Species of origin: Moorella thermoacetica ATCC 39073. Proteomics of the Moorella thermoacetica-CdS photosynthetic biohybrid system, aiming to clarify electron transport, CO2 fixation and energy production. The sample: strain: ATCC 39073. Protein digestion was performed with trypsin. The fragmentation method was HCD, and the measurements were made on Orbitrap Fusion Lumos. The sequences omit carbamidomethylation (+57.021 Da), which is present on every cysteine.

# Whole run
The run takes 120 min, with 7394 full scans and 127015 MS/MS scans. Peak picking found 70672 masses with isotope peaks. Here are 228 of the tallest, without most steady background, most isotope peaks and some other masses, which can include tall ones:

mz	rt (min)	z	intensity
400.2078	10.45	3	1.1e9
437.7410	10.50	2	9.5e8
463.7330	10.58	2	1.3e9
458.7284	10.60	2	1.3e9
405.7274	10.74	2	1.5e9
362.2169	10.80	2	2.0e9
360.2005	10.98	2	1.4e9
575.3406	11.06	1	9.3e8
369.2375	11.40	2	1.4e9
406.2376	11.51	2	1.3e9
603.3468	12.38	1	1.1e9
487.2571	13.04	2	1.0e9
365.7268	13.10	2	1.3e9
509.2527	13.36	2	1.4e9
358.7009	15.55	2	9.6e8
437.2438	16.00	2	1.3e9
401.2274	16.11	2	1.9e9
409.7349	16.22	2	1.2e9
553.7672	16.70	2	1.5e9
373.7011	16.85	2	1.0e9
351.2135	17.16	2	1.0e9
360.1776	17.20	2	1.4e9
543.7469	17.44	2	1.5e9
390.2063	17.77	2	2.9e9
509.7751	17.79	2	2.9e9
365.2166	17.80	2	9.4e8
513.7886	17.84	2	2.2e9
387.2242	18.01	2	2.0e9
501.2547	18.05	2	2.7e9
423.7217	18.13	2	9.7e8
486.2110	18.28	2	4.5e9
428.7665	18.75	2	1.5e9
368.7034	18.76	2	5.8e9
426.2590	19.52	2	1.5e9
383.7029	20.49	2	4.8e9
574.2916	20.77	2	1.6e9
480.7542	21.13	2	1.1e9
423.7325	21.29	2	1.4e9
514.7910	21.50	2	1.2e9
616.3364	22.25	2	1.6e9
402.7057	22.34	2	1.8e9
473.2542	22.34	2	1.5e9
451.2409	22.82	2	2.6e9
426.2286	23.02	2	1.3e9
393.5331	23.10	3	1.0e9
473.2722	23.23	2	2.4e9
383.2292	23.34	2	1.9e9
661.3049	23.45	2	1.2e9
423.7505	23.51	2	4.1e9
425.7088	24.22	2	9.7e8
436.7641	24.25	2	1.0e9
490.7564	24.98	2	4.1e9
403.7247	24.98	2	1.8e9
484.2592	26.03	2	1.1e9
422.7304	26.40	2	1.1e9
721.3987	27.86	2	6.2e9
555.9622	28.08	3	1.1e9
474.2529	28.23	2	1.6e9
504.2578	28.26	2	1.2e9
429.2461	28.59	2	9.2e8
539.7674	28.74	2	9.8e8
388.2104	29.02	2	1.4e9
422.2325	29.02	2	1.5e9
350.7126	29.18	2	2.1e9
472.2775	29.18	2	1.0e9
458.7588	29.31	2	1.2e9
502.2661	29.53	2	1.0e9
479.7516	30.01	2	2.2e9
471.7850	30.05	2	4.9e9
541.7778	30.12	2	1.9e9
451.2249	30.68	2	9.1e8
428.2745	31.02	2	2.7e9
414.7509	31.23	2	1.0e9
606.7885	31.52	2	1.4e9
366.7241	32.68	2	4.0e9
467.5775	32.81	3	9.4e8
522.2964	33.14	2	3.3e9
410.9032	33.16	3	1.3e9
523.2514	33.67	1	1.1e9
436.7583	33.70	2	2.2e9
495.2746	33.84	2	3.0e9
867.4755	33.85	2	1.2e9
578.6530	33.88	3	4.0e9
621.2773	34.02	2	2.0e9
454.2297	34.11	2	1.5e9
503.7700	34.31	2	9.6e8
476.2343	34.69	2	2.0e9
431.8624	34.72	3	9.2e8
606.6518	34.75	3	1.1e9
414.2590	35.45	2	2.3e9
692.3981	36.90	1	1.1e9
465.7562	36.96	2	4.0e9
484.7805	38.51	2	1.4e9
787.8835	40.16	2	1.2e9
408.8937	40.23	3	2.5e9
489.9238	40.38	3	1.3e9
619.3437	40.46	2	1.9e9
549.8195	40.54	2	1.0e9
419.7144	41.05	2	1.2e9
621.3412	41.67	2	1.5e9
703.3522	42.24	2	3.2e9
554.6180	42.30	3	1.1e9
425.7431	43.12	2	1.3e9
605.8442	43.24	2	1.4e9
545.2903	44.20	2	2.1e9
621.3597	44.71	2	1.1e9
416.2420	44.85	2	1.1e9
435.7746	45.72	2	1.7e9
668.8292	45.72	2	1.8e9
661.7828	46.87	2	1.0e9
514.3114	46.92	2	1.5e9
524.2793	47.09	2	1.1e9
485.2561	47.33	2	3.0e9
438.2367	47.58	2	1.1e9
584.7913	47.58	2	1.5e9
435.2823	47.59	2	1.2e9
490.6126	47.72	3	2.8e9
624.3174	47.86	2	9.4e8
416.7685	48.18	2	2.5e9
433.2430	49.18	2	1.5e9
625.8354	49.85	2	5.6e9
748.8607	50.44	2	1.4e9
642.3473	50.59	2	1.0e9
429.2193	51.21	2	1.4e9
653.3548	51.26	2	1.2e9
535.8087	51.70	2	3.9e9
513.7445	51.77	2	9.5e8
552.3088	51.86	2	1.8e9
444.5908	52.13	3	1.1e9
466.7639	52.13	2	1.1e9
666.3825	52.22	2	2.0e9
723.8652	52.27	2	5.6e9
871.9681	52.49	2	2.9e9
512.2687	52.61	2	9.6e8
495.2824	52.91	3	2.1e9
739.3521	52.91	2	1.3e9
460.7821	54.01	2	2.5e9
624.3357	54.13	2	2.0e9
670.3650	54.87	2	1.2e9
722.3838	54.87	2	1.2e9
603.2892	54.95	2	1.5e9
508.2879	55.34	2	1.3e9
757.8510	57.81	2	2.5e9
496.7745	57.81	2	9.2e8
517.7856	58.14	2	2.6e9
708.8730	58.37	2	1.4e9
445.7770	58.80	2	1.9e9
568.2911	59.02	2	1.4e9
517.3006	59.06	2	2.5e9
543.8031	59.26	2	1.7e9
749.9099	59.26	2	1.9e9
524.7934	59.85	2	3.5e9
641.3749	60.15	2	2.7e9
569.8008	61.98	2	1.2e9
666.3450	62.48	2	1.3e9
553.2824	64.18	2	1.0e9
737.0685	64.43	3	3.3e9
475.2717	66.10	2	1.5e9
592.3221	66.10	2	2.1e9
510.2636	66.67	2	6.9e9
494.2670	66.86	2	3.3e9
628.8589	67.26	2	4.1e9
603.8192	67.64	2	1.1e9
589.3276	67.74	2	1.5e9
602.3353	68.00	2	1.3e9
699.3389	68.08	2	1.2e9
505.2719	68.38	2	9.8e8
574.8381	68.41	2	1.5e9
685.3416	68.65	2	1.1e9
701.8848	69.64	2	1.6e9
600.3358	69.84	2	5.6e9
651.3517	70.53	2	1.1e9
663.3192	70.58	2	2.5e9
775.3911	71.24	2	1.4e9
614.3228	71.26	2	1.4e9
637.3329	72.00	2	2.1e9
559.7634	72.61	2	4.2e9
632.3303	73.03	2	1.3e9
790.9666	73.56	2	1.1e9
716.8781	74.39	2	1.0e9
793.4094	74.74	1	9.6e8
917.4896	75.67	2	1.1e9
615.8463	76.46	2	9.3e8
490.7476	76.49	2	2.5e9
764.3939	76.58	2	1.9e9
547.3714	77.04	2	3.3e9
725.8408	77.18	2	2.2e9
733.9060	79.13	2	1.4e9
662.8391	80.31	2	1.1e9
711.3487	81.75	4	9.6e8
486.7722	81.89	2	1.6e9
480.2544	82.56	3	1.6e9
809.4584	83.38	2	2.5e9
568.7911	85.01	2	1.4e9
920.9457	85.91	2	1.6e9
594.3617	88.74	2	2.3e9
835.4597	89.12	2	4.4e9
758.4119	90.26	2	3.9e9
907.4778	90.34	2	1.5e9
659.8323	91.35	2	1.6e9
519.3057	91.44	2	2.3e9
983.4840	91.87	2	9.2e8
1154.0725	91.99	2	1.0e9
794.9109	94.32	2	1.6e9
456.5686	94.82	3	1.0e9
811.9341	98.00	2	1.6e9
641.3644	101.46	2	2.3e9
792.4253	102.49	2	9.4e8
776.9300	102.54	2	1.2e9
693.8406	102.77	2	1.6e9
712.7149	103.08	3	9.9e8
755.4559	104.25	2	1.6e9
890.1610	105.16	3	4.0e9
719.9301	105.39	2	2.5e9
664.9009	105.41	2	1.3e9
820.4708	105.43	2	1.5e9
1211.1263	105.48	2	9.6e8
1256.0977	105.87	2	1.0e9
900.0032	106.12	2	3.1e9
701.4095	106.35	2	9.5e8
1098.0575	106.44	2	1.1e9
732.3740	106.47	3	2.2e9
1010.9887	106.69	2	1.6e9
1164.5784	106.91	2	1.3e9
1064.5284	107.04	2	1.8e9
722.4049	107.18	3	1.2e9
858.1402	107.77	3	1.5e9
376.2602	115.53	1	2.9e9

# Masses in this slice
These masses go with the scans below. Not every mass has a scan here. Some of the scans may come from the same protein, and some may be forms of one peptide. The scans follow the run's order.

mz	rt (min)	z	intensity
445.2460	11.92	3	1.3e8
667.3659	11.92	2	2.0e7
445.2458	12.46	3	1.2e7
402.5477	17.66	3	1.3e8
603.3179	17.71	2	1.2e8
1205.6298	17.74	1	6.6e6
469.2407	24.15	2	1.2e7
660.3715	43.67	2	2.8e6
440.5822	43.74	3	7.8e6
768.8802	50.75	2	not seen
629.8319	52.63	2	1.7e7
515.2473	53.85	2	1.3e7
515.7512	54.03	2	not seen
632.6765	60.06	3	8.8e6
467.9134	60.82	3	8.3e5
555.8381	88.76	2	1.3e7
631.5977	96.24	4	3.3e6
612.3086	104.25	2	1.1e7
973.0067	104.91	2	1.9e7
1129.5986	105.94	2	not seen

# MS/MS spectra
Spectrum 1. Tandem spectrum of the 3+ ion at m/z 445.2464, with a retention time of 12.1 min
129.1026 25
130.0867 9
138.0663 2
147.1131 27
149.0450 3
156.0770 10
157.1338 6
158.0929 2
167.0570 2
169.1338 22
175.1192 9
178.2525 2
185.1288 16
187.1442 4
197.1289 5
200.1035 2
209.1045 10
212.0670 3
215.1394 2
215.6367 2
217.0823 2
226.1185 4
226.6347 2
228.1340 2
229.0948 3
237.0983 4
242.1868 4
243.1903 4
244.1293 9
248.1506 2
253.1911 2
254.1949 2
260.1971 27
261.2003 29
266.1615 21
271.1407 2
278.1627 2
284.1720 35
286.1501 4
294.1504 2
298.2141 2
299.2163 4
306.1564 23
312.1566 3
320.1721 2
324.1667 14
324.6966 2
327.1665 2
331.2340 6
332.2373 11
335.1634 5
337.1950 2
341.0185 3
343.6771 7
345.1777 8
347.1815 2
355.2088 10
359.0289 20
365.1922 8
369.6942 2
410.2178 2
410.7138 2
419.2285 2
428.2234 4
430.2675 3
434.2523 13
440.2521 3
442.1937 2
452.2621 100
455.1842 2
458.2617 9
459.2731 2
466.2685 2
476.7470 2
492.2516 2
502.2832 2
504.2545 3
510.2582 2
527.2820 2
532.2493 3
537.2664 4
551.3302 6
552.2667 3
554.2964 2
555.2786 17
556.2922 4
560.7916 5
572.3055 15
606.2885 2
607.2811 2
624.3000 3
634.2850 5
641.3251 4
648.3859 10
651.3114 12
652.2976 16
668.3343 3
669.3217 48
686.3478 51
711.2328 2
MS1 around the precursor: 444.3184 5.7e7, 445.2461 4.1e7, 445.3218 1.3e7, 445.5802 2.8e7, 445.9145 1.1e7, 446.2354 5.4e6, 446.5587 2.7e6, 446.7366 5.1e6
Explained peaks: 147.1131 [y1 +K], 284.1720 [y2 +H], 355.2088 [y3 +A], 452.2621 [y4 +P], 226.6347 [y4^2+], 551.3302 [y5 +V], 648.3859 [y6 +P], 324.6966 [y6^2+], 244.1293 [b2 +KD], 345.1777 [b3 +T], 458.2617 [b4 +L], 572.3055 [b5 +N], 686.3478 [b6 +N], 343.6771 [b6^2+], 129.1026 [y1-H2O], 130.0867 [y1-NH3], 266.1615 [y2-H2O], 434.2523 [y4-H2O], 226.1185 [b2-H2O], 327.1665 [b3-H2O], 440.2521 [b4-H2O], 554.2964 [b5-H2O], 555.2786 [b5-NH3], 668.3343 [b6-H2O], 669.3217 [b6-NH3], 335.1634 [b6-NH3^2+], 430.2675 [a4], 169.1338 [int(PV-CO)], 187.1442 [int(TL-CO)], 197.1289 [int(PV)], 209.1045 [int(AH)], 215.1394 [int(TL)], 217.0823 [int(DT)], 228.1340 [int(LN)], 229.0948 [int(NN)], 306.1564 [int(PAH)]
Candidates, best first: {"KDTLNNPVPAHK": "very high, 99%"}
Protein: DoxX (Moth_0024, Q2RMH5)

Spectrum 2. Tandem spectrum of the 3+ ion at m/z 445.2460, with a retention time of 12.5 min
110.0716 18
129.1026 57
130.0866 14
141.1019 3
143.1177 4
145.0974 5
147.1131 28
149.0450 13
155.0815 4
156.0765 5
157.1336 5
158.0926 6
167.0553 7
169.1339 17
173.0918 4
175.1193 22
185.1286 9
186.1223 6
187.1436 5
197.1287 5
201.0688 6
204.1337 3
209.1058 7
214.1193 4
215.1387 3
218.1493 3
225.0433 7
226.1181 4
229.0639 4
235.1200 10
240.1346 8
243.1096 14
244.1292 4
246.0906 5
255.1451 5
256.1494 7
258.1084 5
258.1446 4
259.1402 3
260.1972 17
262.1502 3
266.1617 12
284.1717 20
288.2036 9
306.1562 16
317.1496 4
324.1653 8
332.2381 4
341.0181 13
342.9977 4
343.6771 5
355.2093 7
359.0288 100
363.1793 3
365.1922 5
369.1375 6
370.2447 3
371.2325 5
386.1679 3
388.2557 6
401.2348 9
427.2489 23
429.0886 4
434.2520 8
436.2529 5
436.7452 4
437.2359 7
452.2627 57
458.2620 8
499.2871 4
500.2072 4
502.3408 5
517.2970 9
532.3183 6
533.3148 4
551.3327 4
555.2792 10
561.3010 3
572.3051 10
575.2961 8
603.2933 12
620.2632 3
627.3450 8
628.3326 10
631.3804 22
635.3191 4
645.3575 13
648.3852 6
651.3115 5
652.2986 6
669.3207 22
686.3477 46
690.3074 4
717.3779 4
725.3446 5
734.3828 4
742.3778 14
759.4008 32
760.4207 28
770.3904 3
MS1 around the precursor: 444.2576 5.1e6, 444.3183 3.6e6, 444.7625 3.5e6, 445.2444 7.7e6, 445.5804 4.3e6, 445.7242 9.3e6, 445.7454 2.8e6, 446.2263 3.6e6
Same precursor as scan 1 and at about the same time. Shared peaks include scan 1's b6, b6^2+, y1, y2, y3, y4, y5 and y6.
Explained peaks: 147.1131 [y1 +K], 284.1717 [y2 +H], 355.2093 [y3 +A], 452.2627 [y4 +P], 551.3327 [y5 +V], 648.3852 [y6 +P], 244.1292 [b2 +KD], 173.0918 [b3^2+ +T], 458.2620 [b4 +L], 572.3051 [b5 +N], 686.3477 [b6 +N], 343.6771 [b6^2+], 129.1026 [y1-H2O], 130.0866 [y1-NH3], 266.1617 [y2-H2O], 434.2520 [y4-H2O], 226.1181 [b2-H2O], 555.2792 [b5-NH3], 669.3207 [b6-NH3], 306.1562 [int(PAH)], 110.0716 [Imm-H]
Candidates, best first: {"KDTLNNPVPAHK": "very high, 99%"}
Protein: DoxX (Moth_0024, Q2RMH5)
Likely interfering peptide: MNQEQLK, charge 2, m/z 445.72; its peaks: 246.0906 [b2], 260.1972 [y2], 388.2557 [y3], 517.2970 [y4], 645.3575 [y5], 759.4008 [y6]

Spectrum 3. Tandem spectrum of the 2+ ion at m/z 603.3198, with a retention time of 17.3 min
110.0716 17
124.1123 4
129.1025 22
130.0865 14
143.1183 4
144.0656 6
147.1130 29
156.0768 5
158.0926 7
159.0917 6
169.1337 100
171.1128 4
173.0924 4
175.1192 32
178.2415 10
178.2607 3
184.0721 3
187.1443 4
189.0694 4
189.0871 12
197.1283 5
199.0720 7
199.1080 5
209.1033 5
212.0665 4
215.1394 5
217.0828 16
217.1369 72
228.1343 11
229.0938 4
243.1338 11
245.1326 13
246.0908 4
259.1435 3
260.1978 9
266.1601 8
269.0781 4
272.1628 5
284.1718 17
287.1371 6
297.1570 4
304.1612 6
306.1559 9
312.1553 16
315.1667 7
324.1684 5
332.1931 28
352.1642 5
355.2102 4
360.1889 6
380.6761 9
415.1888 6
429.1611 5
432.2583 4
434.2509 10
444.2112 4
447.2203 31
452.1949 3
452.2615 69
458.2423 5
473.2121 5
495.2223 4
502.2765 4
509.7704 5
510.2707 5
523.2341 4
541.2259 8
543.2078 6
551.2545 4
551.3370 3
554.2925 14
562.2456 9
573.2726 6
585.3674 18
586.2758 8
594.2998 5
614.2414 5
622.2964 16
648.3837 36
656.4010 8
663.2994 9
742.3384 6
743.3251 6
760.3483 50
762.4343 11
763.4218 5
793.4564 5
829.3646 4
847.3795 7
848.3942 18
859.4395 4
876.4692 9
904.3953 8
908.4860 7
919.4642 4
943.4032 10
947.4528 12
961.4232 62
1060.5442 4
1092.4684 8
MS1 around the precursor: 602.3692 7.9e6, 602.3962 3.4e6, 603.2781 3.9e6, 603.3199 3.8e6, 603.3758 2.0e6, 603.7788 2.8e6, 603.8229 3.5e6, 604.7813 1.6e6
Against scan 2, this peptide measures about 128.09 Da lighter. Recurring here: that scan's y1, y2, y3, y4, y5 and y6. Moved by the same mass: that scan's b5 to 444.2112 (b4 here).
Explained peaks: 147.1130 [y1 +K], 284.1718 [y2 +H], 355.2102 [y3 +A], 452.2615 [y4 +P], 551.3370 [y5 +V], 648.3837 [y6 +P], 762.4343 [y7 +N], 876.4692 [y8 +N], 217.0828 [b2 +DT], 444.2112 [b4 +LN], 129.1025 [y1-H2O], 130.0865 [y1-NH3], 266.1601 [y2-H2O], 434.2509 [y4-H2O], 859.4395 [y8-NH3], 199.0720 [b2-H2O], 312.1553 [b3-H2O], 541.2259 [b5-NH3], 189.0871 [a2], 306.1559 [int(PAH)], 502.2765 [int(PVPAH)], 110.0716 [Imm-H]
Candidates, best first: {"DTLNNPVPAHK": "very high, 99%"}
Protein: DoxX (Moth_0024, Q2RMH5)

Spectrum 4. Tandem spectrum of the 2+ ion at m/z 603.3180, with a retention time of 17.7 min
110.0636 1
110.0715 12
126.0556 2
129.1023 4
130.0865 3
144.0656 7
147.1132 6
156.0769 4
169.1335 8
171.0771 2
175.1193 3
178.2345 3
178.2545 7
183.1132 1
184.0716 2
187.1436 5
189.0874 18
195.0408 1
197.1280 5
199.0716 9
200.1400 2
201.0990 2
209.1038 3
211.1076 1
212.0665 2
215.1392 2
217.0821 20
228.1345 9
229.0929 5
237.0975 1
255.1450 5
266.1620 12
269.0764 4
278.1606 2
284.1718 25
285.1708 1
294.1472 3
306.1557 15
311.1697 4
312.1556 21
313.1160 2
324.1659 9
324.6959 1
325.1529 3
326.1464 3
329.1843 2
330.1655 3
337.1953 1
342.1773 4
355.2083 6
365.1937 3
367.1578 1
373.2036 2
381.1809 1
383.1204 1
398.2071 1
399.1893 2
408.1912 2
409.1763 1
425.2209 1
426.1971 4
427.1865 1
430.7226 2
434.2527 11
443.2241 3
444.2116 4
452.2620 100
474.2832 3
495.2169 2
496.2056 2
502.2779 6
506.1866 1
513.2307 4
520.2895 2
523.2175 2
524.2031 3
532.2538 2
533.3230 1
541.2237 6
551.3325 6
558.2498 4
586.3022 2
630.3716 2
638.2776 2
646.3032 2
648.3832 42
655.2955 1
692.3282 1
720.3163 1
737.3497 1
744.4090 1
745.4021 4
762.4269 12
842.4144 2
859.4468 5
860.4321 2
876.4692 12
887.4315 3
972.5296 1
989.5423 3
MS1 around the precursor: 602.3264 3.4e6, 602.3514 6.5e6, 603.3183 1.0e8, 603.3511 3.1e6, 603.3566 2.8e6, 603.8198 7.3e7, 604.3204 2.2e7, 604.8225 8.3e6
Same precursor as scan 3 and at about the same time. Shared peaks include that scan's y1, y2, y3, y4, y5, y6, y7 and y8.
Explained peaks: 147.1132 [y1 +K], 284.1718 [y2 +H], 355.2083 [y3 +A], 452.2620 [y4 +P], 551.3325 [y5 +V], 648.3832 [y6 +P], 324.6959 [y6^2+], 762.4269 [y7 +N], 876.4692 [y8 +N], 989.5423 [y9 +L], 217.0821 [b2 +DT], 330.1655 [b3 +L], 444.2116 [b4 +N], 558.2498 [b5 +N], 655.2955 [b6 +P], 129.1023 [y1-H2O], 130.0865 [y1-NH3], 266.1620 [y2-H2O], 434.2527 [y4-H2O], 745.4021 [y7-NH3], 373.2036 [y7-NH3^2+], 859.4468 [y8-NH3], 972.5296 [y9-NH3], 199.0716 [b2-H2O], 312.1556 [b3-H2O], 426.1971 [b4-H2O], 427.1865 [b4-NH3], 541.2237 [b5-NH3], 638.2776 [b6-NH3], 737.3497 [b7-NH3], 189.0874 [a2], 169.1335 [int(PV-CO)], 187.1436 [int(TL-CO)], 197.1280 [int(PV)], 200.1400 [int(LN-CO)], 201.0990 [int(NN-CO)], 209.1038 [int(AH)], 215.1392 [int(TL)], 228.1345 [int(LN)], 229.0929 [int(NN)], 306.1557 [int(PAH)], 311.1697 [int(NPV)], 326.1464 [int(NNP)], 329.1843 [int(TLN)], 342.1773 [int(LNN)], 443.2241 [int(TLNN)], 502.2779 [int(PVPAH)], 110.0715 [Imm-H]
Candidates, best first: {"DTLNNPVPAHK": "very high, 99%"}
Protein: DoxX (Moth_0024, Q2RMH5)

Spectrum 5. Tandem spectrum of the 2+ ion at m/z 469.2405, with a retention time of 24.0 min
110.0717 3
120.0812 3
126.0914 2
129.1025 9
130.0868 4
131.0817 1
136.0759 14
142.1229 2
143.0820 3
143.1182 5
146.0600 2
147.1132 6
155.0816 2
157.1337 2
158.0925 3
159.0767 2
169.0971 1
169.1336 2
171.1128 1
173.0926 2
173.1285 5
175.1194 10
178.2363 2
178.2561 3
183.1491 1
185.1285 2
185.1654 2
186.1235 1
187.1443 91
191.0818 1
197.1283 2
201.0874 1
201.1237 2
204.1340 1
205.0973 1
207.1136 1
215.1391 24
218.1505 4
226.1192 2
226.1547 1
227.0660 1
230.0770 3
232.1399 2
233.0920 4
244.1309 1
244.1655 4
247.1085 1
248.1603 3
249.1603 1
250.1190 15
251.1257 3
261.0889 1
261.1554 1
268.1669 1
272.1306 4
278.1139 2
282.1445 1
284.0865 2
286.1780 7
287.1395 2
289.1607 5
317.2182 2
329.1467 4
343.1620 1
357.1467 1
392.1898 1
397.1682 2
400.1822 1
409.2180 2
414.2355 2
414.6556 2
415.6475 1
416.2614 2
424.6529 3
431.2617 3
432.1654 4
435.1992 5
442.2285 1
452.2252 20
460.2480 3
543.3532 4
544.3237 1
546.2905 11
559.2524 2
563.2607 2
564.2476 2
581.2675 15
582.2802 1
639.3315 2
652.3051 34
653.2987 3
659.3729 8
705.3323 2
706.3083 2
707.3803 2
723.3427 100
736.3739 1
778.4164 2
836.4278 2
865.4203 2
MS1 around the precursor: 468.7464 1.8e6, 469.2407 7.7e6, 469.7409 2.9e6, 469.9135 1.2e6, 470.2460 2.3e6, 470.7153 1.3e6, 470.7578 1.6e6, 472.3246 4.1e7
Explained peaks: 175.1194 [y1 +R], 232.1399 [y2 +G], 289.1607 [y3 +G], 452.2252 [y4 +Y], 581.2675 [y5 +E], 652.3051 [y6 +A], 723.3427 [y7 +A], 836.4278 [y8 +L], 215.1391 [b2 +TL], 286.1780 [b3 +A], 158.0925 [y1-NH3], 435.1992 [y4-NH3], 563.2607 [y5-H2O], 705.3323 [y7-H2O], 197.1283 [b2-H2O], 268.1669 [b3-H2O], 187.1443 [a2], 143.0820 [int(AA)], 157.1337 [int(LA-CO)], 173.0926 [int(AE-CO)], 185.1285 [int(LA)], 201.0874 [int(AE)], 278.1139 [int(YGG)], 136.0759 [Imm-Y]
Candidates, best first: {"TLAAEYGGR": "very high, 99%"}
Protein: Periplasmic solute binding protein (Moth_0930, Q2RJZ2)

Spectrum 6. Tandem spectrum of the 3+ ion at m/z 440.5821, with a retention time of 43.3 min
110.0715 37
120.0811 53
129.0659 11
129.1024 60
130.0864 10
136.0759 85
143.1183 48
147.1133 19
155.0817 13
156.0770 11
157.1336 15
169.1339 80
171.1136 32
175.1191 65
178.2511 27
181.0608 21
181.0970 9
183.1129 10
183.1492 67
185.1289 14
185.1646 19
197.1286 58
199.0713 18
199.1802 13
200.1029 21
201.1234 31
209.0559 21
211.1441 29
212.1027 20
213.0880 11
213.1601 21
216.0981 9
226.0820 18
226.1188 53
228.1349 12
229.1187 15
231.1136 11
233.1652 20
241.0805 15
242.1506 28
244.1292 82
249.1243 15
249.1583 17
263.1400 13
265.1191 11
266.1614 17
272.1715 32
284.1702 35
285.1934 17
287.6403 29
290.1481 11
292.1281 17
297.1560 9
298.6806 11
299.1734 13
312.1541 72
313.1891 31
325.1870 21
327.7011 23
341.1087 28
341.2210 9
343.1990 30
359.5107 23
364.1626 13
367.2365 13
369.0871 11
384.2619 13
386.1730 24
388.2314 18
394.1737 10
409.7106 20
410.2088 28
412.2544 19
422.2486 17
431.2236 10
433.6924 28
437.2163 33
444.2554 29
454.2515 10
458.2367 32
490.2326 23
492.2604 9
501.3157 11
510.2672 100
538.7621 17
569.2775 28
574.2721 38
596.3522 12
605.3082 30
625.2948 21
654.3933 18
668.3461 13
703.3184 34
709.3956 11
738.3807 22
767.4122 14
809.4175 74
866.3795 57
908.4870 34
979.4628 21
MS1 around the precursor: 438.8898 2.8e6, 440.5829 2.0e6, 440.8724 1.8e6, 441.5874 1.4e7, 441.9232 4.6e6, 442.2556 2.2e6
Explained peaks: 147.1133 [y1 +K], 284.1702 [y2 +H], 510.2672 [y4 +PE], 625.2948 [y5 +D], 738.3807 [y6 +L], 809.4175 [y7 +A], 908.4870 [y8 +V], 171.1136 [b2 +VA], 228.1349 [b3 +G], 299.1734 [b4 +A], 412.2544 [b5 +L], 129.1024 [y1-H2O], 130.0864 [y1-NH3], 266.1614 [y2-H2O], 492.2604 [y4-H2O], 143.1183 [a2], 384.2619 [a5], 110.0715 [Imm-H]
Candidates, best first: {"VAGALVALDPEHK": "very high, 99%"}
Protein: Periplasmic solute binding protein (Moth_0930, Q2RJZ2)
Likely interfering peptide: ENPLYEHFDR, charge 3, m/z 440.54; its peaks: 175.1191 [y1], 290.1481 [y2], 437.2163 [y3], 574.2721 [y4], 703.3184 [y5], 866.3795 [y6], 979.4628 [y7]

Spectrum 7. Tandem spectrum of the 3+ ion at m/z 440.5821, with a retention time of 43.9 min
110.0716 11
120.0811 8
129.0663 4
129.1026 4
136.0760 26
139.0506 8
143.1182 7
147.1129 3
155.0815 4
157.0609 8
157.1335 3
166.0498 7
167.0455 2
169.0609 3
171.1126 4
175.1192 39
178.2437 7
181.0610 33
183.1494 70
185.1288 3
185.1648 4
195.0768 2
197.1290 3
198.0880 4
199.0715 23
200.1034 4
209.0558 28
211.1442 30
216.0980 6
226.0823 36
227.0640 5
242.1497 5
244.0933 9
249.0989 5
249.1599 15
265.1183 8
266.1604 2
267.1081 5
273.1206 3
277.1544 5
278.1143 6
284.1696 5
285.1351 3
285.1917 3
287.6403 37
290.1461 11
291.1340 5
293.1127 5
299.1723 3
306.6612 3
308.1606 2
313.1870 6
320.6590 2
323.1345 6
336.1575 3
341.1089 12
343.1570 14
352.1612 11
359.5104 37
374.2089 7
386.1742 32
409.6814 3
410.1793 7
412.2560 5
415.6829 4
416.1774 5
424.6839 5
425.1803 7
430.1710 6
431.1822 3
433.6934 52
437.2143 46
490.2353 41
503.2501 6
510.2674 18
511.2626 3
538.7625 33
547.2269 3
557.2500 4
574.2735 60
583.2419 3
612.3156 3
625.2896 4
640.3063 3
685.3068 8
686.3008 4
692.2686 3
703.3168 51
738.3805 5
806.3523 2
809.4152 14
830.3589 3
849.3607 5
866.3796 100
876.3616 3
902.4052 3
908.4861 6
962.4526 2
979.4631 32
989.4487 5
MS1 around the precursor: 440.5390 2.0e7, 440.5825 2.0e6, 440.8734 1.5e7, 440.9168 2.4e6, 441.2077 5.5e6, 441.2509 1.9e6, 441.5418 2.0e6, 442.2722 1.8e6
Same precursor as scan 6. The peaks in common include that scan's b5, y1, y2, y4, y5, y6, y7 and y8.
Explained peaks: 147.1129 [y1 +K], 284.1696 [y2 +H], 510.2674 [y4 +PE], 625.2896 [y5 +D], 738.3805 [y6 +L], 809.4152 [y7 +A], 908.4861 [y8 +V], 171.1126 [b2 +VA], 299.1723 [b4 +GA], 412.2560 [b5 +L], 129.1026 [y1-H2O], 266.1604 [y2-H2O], 143.1182 [a2], 110.0716 [Imm-H]
Candidates, best first: {"VAGALVALDPEHK": "high, 90%"}
Protein: Periplasmic solute binding protein (Moth_0930, Q2RJZ2)
Likely interfering peptide: ENPLYEHFDR, charge 3, m/z 440.54; its peaks: 175.1192 [y1], 244.0933 [b2], 290.1461 [y2], 437.2143 [y3], 574.2735 [y4], 703.3168 [y5], 866.3796 [y6], 979.4631 [y7]

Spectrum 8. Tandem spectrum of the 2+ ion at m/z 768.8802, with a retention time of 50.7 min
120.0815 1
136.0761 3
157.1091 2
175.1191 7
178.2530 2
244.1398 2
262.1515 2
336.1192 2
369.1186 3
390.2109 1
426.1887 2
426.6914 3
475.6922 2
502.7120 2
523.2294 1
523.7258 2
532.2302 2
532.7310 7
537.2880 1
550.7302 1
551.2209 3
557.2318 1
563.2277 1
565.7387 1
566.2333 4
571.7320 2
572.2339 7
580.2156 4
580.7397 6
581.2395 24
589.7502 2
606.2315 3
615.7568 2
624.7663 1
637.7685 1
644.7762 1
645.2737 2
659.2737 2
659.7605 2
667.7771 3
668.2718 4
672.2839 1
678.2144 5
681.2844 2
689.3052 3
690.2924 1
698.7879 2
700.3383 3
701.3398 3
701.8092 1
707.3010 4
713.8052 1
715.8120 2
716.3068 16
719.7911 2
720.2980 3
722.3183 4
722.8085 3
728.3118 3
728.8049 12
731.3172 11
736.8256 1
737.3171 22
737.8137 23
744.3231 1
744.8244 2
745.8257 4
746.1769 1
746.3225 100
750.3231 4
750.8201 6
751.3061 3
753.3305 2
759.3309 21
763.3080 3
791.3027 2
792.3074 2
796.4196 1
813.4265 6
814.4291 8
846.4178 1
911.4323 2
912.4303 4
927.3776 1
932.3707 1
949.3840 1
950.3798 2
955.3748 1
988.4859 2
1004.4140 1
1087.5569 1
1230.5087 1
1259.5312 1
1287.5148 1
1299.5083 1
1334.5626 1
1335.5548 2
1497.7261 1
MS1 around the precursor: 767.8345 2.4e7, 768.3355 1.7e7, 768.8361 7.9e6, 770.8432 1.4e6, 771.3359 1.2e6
Explained peaks: nothing assigned
Candidates, best first: none found

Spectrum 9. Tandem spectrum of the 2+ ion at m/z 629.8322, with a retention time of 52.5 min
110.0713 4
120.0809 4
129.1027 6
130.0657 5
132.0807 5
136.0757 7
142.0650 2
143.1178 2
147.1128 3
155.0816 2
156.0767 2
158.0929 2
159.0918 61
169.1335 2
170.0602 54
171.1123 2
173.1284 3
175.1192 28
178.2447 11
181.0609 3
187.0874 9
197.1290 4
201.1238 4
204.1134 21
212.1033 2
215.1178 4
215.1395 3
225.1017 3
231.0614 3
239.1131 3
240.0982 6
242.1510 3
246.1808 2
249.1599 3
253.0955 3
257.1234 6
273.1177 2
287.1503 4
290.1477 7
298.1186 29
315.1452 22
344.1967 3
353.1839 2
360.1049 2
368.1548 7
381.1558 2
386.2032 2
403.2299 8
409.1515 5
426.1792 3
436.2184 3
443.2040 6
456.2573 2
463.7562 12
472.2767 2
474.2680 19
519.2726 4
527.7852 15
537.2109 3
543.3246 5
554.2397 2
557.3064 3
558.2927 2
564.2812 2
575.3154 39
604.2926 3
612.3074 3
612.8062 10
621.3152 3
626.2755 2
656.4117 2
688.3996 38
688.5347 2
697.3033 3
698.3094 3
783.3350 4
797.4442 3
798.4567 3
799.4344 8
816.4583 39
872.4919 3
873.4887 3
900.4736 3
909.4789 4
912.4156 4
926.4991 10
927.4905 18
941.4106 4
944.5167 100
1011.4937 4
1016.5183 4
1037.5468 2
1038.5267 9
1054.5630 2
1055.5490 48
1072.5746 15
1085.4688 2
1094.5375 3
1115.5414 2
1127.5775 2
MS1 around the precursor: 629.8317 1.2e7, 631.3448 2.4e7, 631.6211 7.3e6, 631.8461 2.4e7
Explained peaks: 175.1192 [y1 +R], 290.1477 [y2 +D], 403.2299 [y3 +L], 474.2680 [y4 +A], 575.3154 [y5 +T], 688.3996 [y6 +L], 816.4583 [y7 +Q], 944.5167 [y8 +Q], 1072.5746 [y9 +Q], 315.1452 [b2 +WQ], 443.2040 [b3 +Q], 158.0929 [y1-NH3], 273.1177 [y2-NH3], 386.2032 [y3-NH3], 456.2573 [y4-H2O], 557.3064 [y5-H2O], 558.2927 [y5-NH3], 799.4344 [y7-NH3], 926.4991 [y8-H2O], 927.4905 [y8-NH3], 463.7562 [y8-H2O^2+], 1054.5630 [y9-H2O], 1055.5490 [y9-NH3], 527.7852 [y9-H2O^2+], 298.1186 [b2-NH3], 426.1792 [b3-NH3], 554.2397 [b4-NH3], 287.1503 [a2], 621.3152 [p-NH3^2+], 197.1290 [int(LT-H2O)], 215.1395 [int(LT)], 242.1510 [int(QL)], 257.1234 [int(QQ)], 159.0918 [Imm-W]
Candidates, best first: {"WQQQLTALDR": "very high, 99%"}
Protein: Periplasmic solute binding protein (Moth_0930, Q2RJZ2)

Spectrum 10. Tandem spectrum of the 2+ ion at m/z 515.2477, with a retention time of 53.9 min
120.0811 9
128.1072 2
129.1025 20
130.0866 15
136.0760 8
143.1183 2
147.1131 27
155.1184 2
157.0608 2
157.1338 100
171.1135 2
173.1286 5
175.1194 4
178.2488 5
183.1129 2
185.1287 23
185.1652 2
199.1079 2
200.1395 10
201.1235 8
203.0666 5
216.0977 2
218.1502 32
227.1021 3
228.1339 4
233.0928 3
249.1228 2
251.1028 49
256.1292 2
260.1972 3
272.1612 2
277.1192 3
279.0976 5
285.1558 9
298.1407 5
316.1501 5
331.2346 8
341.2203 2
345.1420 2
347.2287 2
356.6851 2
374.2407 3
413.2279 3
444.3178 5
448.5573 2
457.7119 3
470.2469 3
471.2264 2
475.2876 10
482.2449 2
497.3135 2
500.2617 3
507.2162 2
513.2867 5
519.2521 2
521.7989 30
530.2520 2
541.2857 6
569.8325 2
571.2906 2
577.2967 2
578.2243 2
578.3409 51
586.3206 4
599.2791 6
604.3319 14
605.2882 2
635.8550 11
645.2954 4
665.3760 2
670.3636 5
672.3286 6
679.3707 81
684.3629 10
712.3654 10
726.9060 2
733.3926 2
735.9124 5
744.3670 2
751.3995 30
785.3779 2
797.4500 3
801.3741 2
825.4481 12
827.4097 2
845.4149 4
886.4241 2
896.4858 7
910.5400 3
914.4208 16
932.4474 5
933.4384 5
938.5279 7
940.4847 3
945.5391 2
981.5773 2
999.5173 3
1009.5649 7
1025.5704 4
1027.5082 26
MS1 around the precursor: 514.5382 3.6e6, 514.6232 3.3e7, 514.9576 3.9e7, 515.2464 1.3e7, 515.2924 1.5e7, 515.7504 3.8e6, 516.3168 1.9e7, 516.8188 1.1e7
Explained peaks: 147.1131 [y1 +K], 260.1972 [y2 +L], 374.2407 [y3 +N], 475.2876 [y4 +T], 604.3319 [y5 +E], 751.3995 [y6 +F], 279.0976 [b2 +DY], 129.1025 [y1-H2O], 130.0866 [y1-NH3], 586.3206 [y5-H2O], 733.3926 [y6-H2O], 251.1028 [a2], 345.1420 [int(ETN)], 120.0811 [Imm-F], 136.0760 [Imm-Y]
Candidates, best first: {"DYFETNLK": "very high, 99%"}
Protein: Periplasmic solute binding protein (Moth_0930, Q2RJZ2)
Likely interfering peptide: ALSDLPSREELLAK, charge 3, m/z 514.62; its peaks: 185.1287 [b2], 218.1502 [y2], 272.1612 [b3], 331.2346 [y3], 444.3178 [y4], 945.5391 [y8]

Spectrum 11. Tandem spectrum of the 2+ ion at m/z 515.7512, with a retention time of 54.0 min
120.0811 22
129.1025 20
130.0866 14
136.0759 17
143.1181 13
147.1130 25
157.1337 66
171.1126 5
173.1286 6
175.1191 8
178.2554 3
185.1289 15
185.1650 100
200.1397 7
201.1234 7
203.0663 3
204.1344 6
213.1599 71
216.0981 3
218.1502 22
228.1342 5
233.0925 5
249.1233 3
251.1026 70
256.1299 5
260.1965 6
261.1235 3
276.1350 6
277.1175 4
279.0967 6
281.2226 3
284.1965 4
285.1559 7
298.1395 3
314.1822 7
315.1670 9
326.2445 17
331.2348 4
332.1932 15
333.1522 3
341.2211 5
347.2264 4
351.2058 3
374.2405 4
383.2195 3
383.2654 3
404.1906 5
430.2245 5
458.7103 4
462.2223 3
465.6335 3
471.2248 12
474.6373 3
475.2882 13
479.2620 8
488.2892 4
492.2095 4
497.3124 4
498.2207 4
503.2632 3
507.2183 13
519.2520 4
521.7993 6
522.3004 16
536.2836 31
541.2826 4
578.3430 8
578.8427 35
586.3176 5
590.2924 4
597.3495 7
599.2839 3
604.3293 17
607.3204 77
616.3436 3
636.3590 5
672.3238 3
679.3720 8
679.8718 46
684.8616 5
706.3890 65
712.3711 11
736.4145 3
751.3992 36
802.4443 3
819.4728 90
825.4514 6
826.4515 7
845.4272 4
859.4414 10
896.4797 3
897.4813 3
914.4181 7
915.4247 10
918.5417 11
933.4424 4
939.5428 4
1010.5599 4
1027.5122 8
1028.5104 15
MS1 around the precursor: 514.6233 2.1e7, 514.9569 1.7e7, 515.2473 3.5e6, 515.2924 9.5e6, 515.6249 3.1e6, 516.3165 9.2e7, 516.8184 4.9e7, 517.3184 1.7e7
Explained peaks: 147.1130 [y1 +K], 260.1965 [y2 +L], 374.2405 [y3 +N], 475.2882 [y4 +T], 604.3293 [y5 +E], 751.3992 [y6 +F], 279.0967 [b2 +DY], 129.1025 [y1-H2O], 130.0866 [y1-NH3], 586.3176 [y5-H2O], 251.1026 [a2], 120.0811 [Imm-F], 136.0759 [Imm-Y]
Candidates, best first: {"DYFETNLK picked at isotope +1": "high, 95%"}
Protein: Periplasmic solute binding protein (Moth_0930, Q2RJZ2)

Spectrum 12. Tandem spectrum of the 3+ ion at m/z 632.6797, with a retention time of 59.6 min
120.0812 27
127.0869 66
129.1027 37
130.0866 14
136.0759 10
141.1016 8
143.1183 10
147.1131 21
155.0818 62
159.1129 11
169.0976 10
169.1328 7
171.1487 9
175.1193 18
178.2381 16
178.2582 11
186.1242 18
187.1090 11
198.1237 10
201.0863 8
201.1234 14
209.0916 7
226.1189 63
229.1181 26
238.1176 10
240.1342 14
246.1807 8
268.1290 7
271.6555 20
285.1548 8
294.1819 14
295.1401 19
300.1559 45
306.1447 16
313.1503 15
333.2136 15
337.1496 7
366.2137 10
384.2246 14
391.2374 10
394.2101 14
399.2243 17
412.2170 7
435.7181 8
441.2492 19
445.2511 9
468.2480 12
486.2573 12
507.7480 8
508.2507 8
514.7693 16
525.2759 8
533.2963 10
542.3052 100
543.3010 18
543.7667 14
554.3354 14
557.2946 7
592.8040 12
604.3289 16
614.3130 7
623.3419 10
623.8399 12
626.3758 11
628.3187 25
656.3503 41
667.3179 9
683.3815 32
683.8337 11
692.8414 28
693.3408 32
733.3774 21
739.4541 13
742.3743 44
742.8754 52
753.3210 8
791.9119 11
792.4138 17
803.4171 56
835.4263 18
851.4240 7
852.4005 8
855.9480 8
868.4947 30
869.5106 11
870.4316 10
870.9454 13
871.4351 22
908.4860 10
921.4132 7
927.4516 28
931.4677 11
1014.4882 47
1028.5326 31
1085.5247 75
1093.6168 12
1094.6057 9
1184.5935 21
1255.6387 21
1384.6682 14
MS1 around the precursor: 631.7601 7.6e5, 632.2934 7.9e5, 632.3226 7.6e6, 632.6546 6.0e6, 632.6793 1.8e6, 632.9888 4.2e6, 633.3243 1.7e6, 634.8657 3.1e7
Explained peaks: 175.1193 [y1 +R], 445.2511 [y4 +QAA], 542.3052 [y5 +P], 271.6555 [y5^2+], 656.3503 [y6 +N], 803.4171 [y7 +F], 931.4677 [y8 +Q], 1028.5326 [y9 +P], 514.7693 [y9^2+], 855.9480 [y15^2+], 186.1242 [b2 +GK], 626.3758 [b6], 739.4541 [b7 +I], 868.4947 [b8 +E], 1093.6168 [b10 +PQ], 525.2759 [y5-NH3], 169.0976 [b2-NH3], 294.1819 [int(PPV)], 441.2492 [int(PPVF)], 468.2480 [int(IEPQ)], 554.3354 [int(PPVFI)], 683.3815 [int(PPVFIE)], 120.0812 [Imm-F]
Candidates, best first: {"GKPPVFIEPQFNPQAAR": "high, 90%"}
Protein: Periplasmic solute binding protein (Moth_0930, Q2RJZ2)
Likely interfering peptide: GPASVVEAVASGHEAAESVK, charge 3, m/z 632.32; its peaks: 147.1131 [y1], 155.0818 [b2], 226.1189 [b3], 246.1807 [y2], 313.1503 [b4], 333.2136 [y3], 412.2170 [b5], 533.2963 [y5], 604.3289 [y6], 733.3774 [y7], 870.4316 [y8], 927.4516 [y9], 1014.4882 [y10], 1085.5247 [y11], 1184.5935 [y12], 1255.6387 [y13], 1384.6682 [y14]

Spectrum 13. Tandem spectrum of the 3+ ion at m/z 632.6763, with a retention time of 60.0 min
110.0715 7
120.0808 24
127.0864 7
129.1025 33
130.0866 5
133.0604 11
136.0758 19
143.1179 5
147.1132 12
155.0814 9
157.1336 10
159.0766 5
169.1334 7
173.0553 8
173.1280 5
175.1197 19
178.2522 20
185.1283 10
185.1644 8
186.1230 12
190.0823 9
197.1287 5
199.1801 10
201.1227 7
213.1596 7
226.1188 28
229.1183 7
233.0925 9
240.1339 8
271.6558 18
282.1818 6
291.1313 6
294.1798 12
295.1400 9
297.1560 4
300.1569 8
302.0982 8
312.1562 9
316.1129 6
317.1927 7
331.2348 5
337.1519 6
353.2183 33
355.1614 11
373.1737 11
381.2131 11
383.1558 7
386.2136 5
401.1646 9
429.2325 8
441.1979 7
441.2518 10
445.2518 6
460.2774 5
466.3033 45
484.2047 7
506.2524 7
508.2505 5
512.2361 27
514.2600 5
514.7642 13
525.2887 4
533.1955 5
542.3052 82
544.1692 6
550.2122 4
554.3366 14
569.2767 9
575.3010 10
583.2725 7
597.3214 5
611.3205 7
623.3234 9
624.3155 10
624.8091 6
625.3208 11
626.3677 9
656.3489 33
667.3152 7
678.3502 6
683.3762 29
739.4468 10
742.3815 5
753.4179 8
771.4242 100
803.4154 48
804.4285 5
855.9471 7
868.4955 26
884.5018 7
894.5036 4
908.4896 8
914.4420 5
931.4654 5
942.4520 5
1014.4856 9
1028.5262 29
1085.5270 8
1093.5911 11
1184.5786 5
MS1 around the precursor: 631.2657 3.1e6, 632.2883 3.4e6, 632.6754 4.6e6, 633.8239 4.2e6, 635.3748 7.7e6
The same precursor as scan 12 and at about the same time. The peaks in common include scan 12's y5, y5^2+, y6, y7, y8, y9, y9^2+ and y15^2+.
Explained peaks: 175.1197 [y1 +R], 317.1927 [y3 +AA], 445.2518 [y4 +Q], 542.3052 [y5 +P], 271.6558 [y5^2+], 656.3489 [y6 +N], 803.4154 [y7 +F], 931.4654 [y8 +Q], 1028.5262 [y9 +P], 514.7642 [y9^2+], 855.9471 [y15^2+], 186.1230 [b2 +GK], 626.3677 [b6], 739.4468 [b7 +I], 868.4955 [b8 +E], 1093.5911 [b10 +PQ], 914.4420 [y8-NH3], 506.2524 [y9-NH3^2+], 294.1798 [int(PPV)], 297.1560 [int(PQA)], 337.1519 [int(EPQ-H2O)], 355.1614 [int(EPQ)], 441.2518 [int(PPVF)], 554.3366 [int(PPVFI)], 683.3762 [int(PPVFIE)], 120.0808 [Imm-F]
Candidates, best first: {"GKPPVFIEPQFNPQAAR": "very high, 99%"}
Protein: Periplasmic solute binding protein (Moth_0930, Q2RJZ2)

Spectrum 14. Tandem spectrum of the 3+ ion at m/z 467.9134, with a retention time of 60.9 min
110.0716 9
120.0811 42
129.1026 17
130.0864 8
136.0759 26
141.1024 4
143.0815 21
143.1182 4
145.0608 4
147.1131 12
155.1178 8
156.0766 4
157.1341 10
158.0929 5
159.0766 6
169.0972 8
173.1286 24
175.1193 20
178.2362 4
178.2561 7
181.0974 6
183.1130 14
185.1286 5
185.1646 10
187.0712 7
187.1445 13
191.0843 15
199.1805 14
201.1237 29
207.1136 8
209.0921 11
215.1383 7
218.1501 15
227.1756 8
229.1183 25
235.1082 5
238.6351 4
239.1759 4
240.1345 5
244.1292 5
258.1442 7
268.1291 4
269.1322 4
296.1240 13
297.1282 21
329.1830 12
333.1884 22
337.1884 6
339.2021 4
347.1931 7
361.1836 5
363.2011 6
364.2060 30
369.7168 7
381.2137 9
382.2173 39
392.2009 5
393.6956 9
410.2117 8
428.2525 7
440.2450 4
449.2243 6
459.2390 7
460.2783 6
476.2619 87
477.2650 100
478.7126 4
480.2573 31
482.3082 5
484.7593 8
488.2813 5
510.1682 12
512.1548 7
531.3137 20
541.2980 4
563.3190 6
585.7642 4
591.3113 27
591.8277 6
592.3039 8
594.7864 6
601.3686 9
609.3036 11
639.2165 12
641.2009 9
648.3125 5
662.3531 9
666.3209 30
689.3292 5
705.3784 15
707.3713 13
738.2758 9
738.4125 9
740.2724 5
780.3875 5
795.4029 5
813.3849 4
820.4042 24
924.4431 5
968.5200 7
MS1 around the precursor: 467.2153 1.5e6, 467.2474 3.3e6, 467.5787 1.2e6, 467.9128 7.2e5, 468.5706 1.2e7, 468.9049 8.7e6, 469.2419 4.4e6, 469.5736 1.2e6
Explained peaks: nothing assigned
Candidates, best first: no confident match
Some peaks fit a peptide that may have been co-isolated: KDLAYFGEFGTR, charge 3, m/z 468.57; its peaks: 175.1193 [y1], 244.1292 [b2], 333.1884 [y3], 428.2525 [b4], 480.2573 [y4], 591.3113 [b5], 609.3036 [y5], 666.3209 [y6], 795.4029 [b7], 813.3849 [y7], 924.4431 [b8]

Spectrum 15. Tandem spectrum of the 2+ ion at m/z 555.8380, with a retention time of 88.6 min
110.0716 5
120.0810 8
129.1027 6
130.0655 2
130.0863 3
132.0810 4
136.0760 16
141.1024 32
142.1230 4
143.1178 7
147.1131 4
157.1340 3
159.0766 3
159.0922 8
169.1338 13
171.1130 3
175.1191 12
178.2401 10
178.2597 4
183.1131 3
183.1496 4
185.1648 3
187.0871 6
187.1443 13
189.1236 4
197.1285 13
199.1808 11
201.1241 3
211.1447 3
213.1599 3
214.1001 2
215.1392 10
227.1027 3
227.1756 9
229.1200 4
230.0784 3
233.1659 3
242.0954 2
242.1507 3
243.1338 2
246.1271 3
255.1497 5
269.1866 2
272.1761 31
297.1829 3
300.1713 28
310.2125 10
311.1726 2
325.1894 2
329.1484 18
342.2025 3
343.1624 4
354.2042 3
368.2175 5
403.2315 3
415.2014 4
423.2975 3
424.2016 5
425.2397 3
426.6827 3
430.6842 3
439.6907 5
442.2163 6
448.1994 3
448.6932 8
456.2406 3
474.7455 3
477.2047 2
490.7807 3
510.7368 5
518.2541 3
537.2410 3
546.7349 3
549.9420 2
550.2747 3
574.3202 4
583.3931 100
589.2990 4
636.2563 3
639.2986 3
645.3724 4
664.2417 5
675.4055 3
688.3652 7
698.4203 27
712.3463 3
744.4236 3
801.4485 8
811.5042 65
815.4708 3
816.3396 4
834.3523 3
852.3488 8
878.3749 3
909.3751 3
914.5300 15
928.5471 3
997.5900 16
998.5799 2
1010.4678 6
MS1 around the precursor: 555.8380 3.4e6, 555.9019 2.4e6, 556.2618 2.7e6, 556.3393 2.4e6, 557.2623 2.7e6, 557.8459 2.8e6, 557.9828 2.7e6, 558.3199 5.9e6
Explained peaks: 175.1191 [y1 +R], 583.3931 [y5], 698.4203 [y6 +D], 811.5042 [y7 +L], 997.5900 [y8 +W], 300.1713 [b2 +IW], 490.7807 [y8-NH3^2+], 272.1761 [a2], 310.2125 [int(PVL)], 415.2014 [int(WLD)], 425.2397 [int(LDPV)], 159.0922 [Imm-W]
Candidates, best first: {"IWLDPVLVR": "very high, 99%"}
Protein: Periplasmic solute binding protein (Moth_0930, Q2RJZ2)

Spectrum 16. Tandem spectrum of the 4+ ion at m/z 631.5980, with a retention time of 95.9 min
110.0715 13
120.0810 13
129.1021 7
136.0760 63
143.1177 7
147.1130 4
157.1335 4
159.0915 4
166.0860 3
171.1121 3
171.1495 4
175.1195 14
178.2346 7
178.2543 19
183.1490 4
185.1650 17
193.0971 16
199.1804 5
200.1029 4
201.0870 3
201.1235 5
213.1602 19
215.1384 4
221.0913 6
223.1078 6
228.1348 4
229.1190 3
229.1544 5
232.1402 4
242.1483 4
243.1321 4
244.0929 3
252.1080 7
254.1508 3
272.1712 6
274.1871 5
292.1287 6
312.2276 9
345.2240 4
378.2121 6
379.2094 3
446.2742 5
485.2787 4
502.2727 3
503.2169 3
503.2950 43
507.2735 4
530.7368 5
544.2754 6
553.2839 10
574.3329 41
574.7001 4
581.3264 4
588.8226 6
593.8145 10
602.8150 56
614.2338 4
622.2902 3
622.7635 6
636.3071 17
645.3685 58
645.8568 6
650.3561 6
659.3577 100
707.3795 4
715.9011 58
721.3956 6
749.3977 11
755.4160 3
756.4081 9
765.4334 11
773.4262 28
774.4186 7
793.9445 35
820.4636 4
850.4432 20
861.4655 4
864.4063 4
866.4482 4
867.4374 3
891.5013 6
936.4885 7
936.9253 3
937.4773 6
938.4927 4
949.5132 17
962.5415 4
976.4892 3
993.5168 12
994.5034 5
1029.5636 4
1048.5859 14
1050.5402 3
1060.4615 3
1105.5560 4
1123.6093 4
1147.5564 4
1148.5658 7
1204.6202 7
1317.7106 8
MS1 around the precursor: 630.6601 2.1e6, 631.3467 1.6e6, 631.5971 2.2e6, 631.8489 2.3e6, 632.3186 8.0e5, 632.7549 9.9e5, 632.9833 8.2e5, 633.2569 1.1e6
Explained peaks: nothing assigned
Candidates, best first: unidentified
Some peaks fit a peptide that may have been co-isolated: HNLWRPEATVLLVGYQAAGTLGR, charge 4, m/z 631.35; its peaks: 175.1195 [y1], 232.1402 [y2], 252.1080 [b2], 345.2240 [y3], 446.2742 [y4], 503.2950 [y5], 574.3329 [y6], 645.3685 [y7], 773.4262 [y8], 936.4885 [y9], 993.5168 [y10], 1105.5560 [b9], 1204.6202 [b10], 1317.7106 [b11]

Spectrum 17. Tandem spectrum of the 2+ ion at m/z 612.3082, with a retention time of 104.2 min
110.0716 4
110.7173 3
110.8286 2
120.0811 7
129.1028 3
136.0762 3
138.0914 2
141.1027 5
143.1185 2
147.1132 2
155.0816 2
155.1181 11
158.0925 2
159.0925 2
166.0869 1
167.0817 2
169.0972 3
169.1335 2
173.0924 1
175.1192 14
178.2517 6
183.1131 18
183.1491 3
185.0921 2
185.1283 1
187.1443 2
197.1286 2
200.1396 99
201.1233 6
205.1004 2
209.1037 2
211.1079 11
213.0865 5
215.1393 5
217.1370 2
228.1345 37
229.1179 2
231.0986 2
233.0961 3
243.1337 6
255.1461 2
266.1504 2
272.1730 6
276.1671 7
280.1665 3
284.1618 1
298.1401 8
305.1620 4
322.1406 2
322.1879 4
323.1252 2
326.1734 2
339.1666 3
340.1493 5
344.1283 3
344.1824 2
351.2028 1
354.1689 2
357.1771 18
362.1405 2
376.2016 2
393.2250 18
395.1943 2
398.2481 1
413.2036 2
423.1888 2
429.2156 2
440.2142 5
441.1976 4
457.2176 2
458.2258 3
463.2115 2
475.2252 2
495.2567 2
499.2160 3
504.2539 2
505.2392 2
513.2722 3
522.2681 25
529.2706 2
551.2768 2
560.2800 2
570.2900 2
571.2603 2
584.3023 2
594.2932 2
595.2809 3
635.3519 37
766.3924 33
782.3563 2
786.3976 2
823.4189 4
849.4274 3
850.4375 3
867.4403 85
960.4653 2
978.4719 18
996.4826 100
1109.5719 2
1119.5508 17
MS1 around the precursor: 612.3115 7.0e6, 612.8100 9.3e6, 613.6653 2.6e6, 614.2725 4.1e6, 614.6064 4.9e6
Explained peaks: 175.1192 [y1 +R], 322.1879 [y2 +F], 393.2250 [y3 +A], 522.2681 [y4 +E], 635.3519 [y5 +I], 766.3924 [y6 +M], 867.4403 [y7 +T], 996.4826 [y8 +E], 1109.5719 [y9 +L], 228.1345 [b2 +NL], 357.1771 [b3 +E], 458.2258 [b4 +T], 158.0925 [y1-NH3], 305.1620 [y2-NH3], 376.2016 [y3-NH3], 504.2539 [y4-H2O], 505.2392 [y4-NH3], 849.4274 [y7-H2O], 978.4719 [y8-H2O], 211.1079 [b2-NH3], 339.1666 [b3-H2O], 340.1493 [b3-NH3], 440.2142 [b4-H2O], 441.1976 [b4-NH3], 571.2603 [b5-H2O], 200.1396 [a2], 205.1004 [int(TM-CO)], 213.0865 [int(ET-H2O)], 215.1393 [int(LE-CO)], 231.0986 [int(ET)], 233.0961 [int(TM)], 243.1337 [int(LE)], 326.1734 [int(LET-H2O)], 344.1283 [int(ETM-H2O)], 344.1824 [int(LET)], 362.1405 [int(ETM)], 475.2252 [int(LETM)], 120.0811 [Imm-F]
Candidates, best first: {"NLETMIEAFR": "very high, 99%"}
Protein: Periplasmic solute binding protein (Moth_0930, Q2RJZ2)

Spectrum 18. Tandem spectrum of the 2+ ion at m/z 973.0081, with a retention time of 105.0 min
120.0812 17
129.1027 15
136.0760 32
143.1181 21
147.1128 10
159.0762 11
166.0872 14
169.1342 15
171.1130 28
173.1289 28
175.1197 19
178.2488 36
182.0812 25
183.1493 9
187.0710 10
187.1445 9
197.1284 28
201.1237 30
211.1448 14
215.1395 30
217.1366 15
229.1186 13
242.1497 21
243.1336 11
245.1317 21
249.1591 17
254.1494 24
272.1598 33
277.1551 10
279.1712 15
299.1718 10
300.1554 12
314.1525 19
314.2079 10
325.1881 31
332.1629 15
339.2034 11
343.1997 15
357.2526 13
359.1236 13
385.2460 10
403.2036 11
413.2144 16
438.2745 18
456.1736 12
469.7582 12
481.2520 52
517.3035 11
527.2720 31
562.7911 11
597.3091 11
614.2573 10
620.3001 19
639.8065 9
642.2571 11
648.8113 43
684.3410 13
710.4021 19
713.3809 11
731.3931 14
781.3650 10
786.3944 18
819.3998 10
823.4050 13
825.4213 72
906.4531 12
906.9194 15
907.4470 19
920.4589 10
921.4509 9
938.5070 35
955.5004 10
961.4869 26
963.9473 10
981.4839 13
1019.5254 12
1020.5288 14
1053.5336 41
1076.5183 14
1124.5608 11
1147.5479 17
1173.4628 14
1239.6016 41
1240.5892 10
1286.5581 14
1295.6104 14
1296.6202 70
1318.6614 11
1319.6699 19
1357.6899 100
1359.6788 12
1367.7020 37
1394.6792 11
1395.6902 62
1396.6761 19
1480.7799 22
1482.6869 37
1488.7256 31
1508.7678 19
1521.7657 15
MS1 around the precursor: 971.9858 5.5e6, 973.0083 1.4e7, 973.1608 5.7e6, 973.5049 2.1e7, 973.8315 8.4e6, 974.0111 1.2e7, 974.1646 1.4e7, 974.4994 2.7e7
Explained peaks: 175.1197 [y1 +R], 403.2036 [y4 +GGN], 731.3931 [y7 +SQI], 961.4869 [y9 +MV], 481.2520 [y9^2+], 1076.5183 [y10 +D], 1147.5479 [y11 +A], 1357.6899 [y13 +PL], 1488.7256 [y14 +M], 171.1130 [b2 +VA], 242.1497 [b3 +A], 343.1997 [b4 +T], 713.3809 [y7-H2O], 325.1881 [b4-H2O], 438.2745 [b5-H2O], 143.1181 [a2], 299.1718 [int(QIG)], 300.1554 [int(LAD)]
Candidates, best first: {"VAATIMPLADMVSQIGGNR picked at isotope +1": "very high, 99%"}
Protein: Periplasmic solute binding protein (Moth_0930, Q2RJZ2)

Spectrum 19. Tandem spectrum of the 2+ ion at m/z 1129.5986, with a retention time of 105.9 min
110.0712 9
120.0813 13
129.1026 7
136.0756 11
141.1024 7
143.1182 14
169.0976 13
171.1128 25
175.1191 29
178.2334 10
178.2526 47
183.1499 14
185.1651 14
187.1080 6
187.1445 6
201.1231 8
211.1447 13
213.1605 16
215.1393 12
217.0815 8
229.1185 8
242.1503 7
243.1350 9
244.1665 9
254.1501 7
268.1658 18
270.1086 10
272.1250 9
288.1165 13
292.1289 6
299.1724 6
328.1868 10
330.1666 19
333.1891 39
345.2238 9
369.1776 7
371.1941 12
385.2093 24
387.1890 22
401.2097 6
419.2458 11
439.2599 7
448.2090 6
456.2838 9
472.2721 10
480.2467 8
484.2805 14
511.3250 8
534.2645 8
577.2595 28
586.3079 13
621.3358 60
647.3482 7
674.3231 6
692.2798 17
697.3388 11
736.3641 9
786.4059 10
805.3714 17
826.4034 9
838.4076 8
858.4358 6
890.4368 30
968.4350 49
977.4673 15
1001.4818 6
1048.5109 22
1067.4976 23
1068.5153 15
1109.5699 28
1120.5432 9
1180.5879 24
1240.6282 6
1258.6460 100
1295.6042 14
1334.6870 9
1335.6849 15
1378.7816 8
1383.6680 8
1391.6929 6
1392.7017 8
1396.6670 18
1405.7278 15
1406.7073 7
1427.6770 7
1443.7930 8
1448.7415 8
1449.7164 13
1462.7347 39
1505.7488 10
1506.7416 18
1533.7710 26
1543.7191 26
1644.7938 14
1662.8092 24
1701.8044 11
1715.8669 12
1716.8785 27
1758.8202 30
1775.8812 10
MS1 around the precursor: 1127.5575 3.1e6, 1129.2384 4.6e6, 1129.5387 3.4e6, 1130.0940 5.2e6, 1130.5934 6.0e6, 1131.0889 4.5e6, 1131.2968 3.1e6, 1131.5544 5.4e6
Explained peaks: 175.1191 [y1 +R], 419.2458 [y3 +LM], 534.2645 [y4 +D], 647.3482 [y5 +I], 1109.5699 [y9], 1180.5879 [y10 +A], 1334.6870 [y12 +PG], 1391.6929 [y13 +G], 1448.7415 [y14 +G], 1505.7488 [y15 +G], 1715.8669 [y17 +PL], 858.4358 [y17^2+], 213.1605 [b2 +VL], 185.1651 [a2], 136.0756 [Imm-Y], 1335.6849 [y12 isotope], 1392.7017 [y13 isotope], 1506.7416 [y15 isotope], 1716.8785 [y17 isotope]
Candidates, best first: {"VLTLDPLGGGPGAPTTYIDLMR picked at isotope +1": "high, 90%"}
Protein: Periplasmic solute binding protein (Moth_0930, Q2RJZ2)

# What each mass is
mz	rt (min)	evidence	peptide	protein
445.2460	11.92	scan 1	KDTLNNPVPAHK	DoxX (Q2RMH5)
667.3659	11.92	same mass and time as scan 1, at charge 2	KDTLNNPVPAHK	DoxX (Q2RMH5)
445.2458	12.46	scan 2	KDTLNNPVPAHK	DoxX (Q2RMH5)
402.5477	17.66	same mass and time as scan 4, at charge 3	DTLNNPVPAHK	DoxX (Q2RMH5)
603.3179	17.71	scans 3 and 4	DTLNNPVPAHK	DoxX (Q2RMH5)
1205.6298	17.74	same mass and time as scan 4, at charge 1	DTLNNPVPAHK	DoxX (Q2RMH5)
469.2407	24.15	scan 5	TLAAEYGGR	Periplasmic solute binding protein (Q2RJZ2)
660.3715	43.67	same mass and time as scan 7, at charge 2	VAGALVALDPEHK	Periplasmic solute binding protein (Q2RJZ2)
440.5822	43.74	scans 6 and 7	VAGALVALDPEHK	Periplasmic solute binding protein (Q2RJZ2)
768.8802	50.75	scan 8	no label	-
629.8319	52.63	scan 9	WQQQLTALDR	Periplasmic solute binding protein (Q2RJZ2)
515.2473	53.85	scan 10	DYFETNLK	Periplasmic solute binding protein (Q2RJZ2)
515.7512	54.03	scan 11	DYFETNLK picked at isotope +1	Periplasmic solute binding protein (Q2RJZ2)
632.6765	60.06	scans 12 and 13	GKPPVFIEPQFNPQAAR	Periplasmic solute binding protein (Q2RJZ2)
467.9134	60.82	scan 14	no label	-
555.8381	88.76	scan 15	IWLDPVLVR	Periplasmic solute binding protein (Q2RJZ2)
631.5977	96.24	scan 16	no label	-
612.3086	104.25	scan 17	NLETMIEAFR	Periplasmic solute binding protein (Q2RJZ2)
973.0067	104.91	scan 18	VAATIMPLADMVSQIGGNR picked at isotope +1	Periplasmic solute binding protein (Q2RJZ2)
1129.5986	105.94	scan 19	VLTLDPLGGGPGAPTTYIDLMR picked at isotope +1	Periplasmic solute binding protein (Q2RJZ2)

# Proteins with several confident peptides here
- Scans 1, 2, 3 and 4: 2 peptides of DoxX (Moth_0024, Q2RMH5). These scans cover residues 159-170 of its 170 residues.
- Scans 5, 6, 7, 9, 10, 11, 12, 13, 15, 17, 18 and 19: 9 peptides of Periplasmic solute binding protein (Moth_0930, Q2RJZ2). These scans cover residues 38-56, 128-136, 143-163, 165-174, 234-281 and 283-292 of its 292 residues.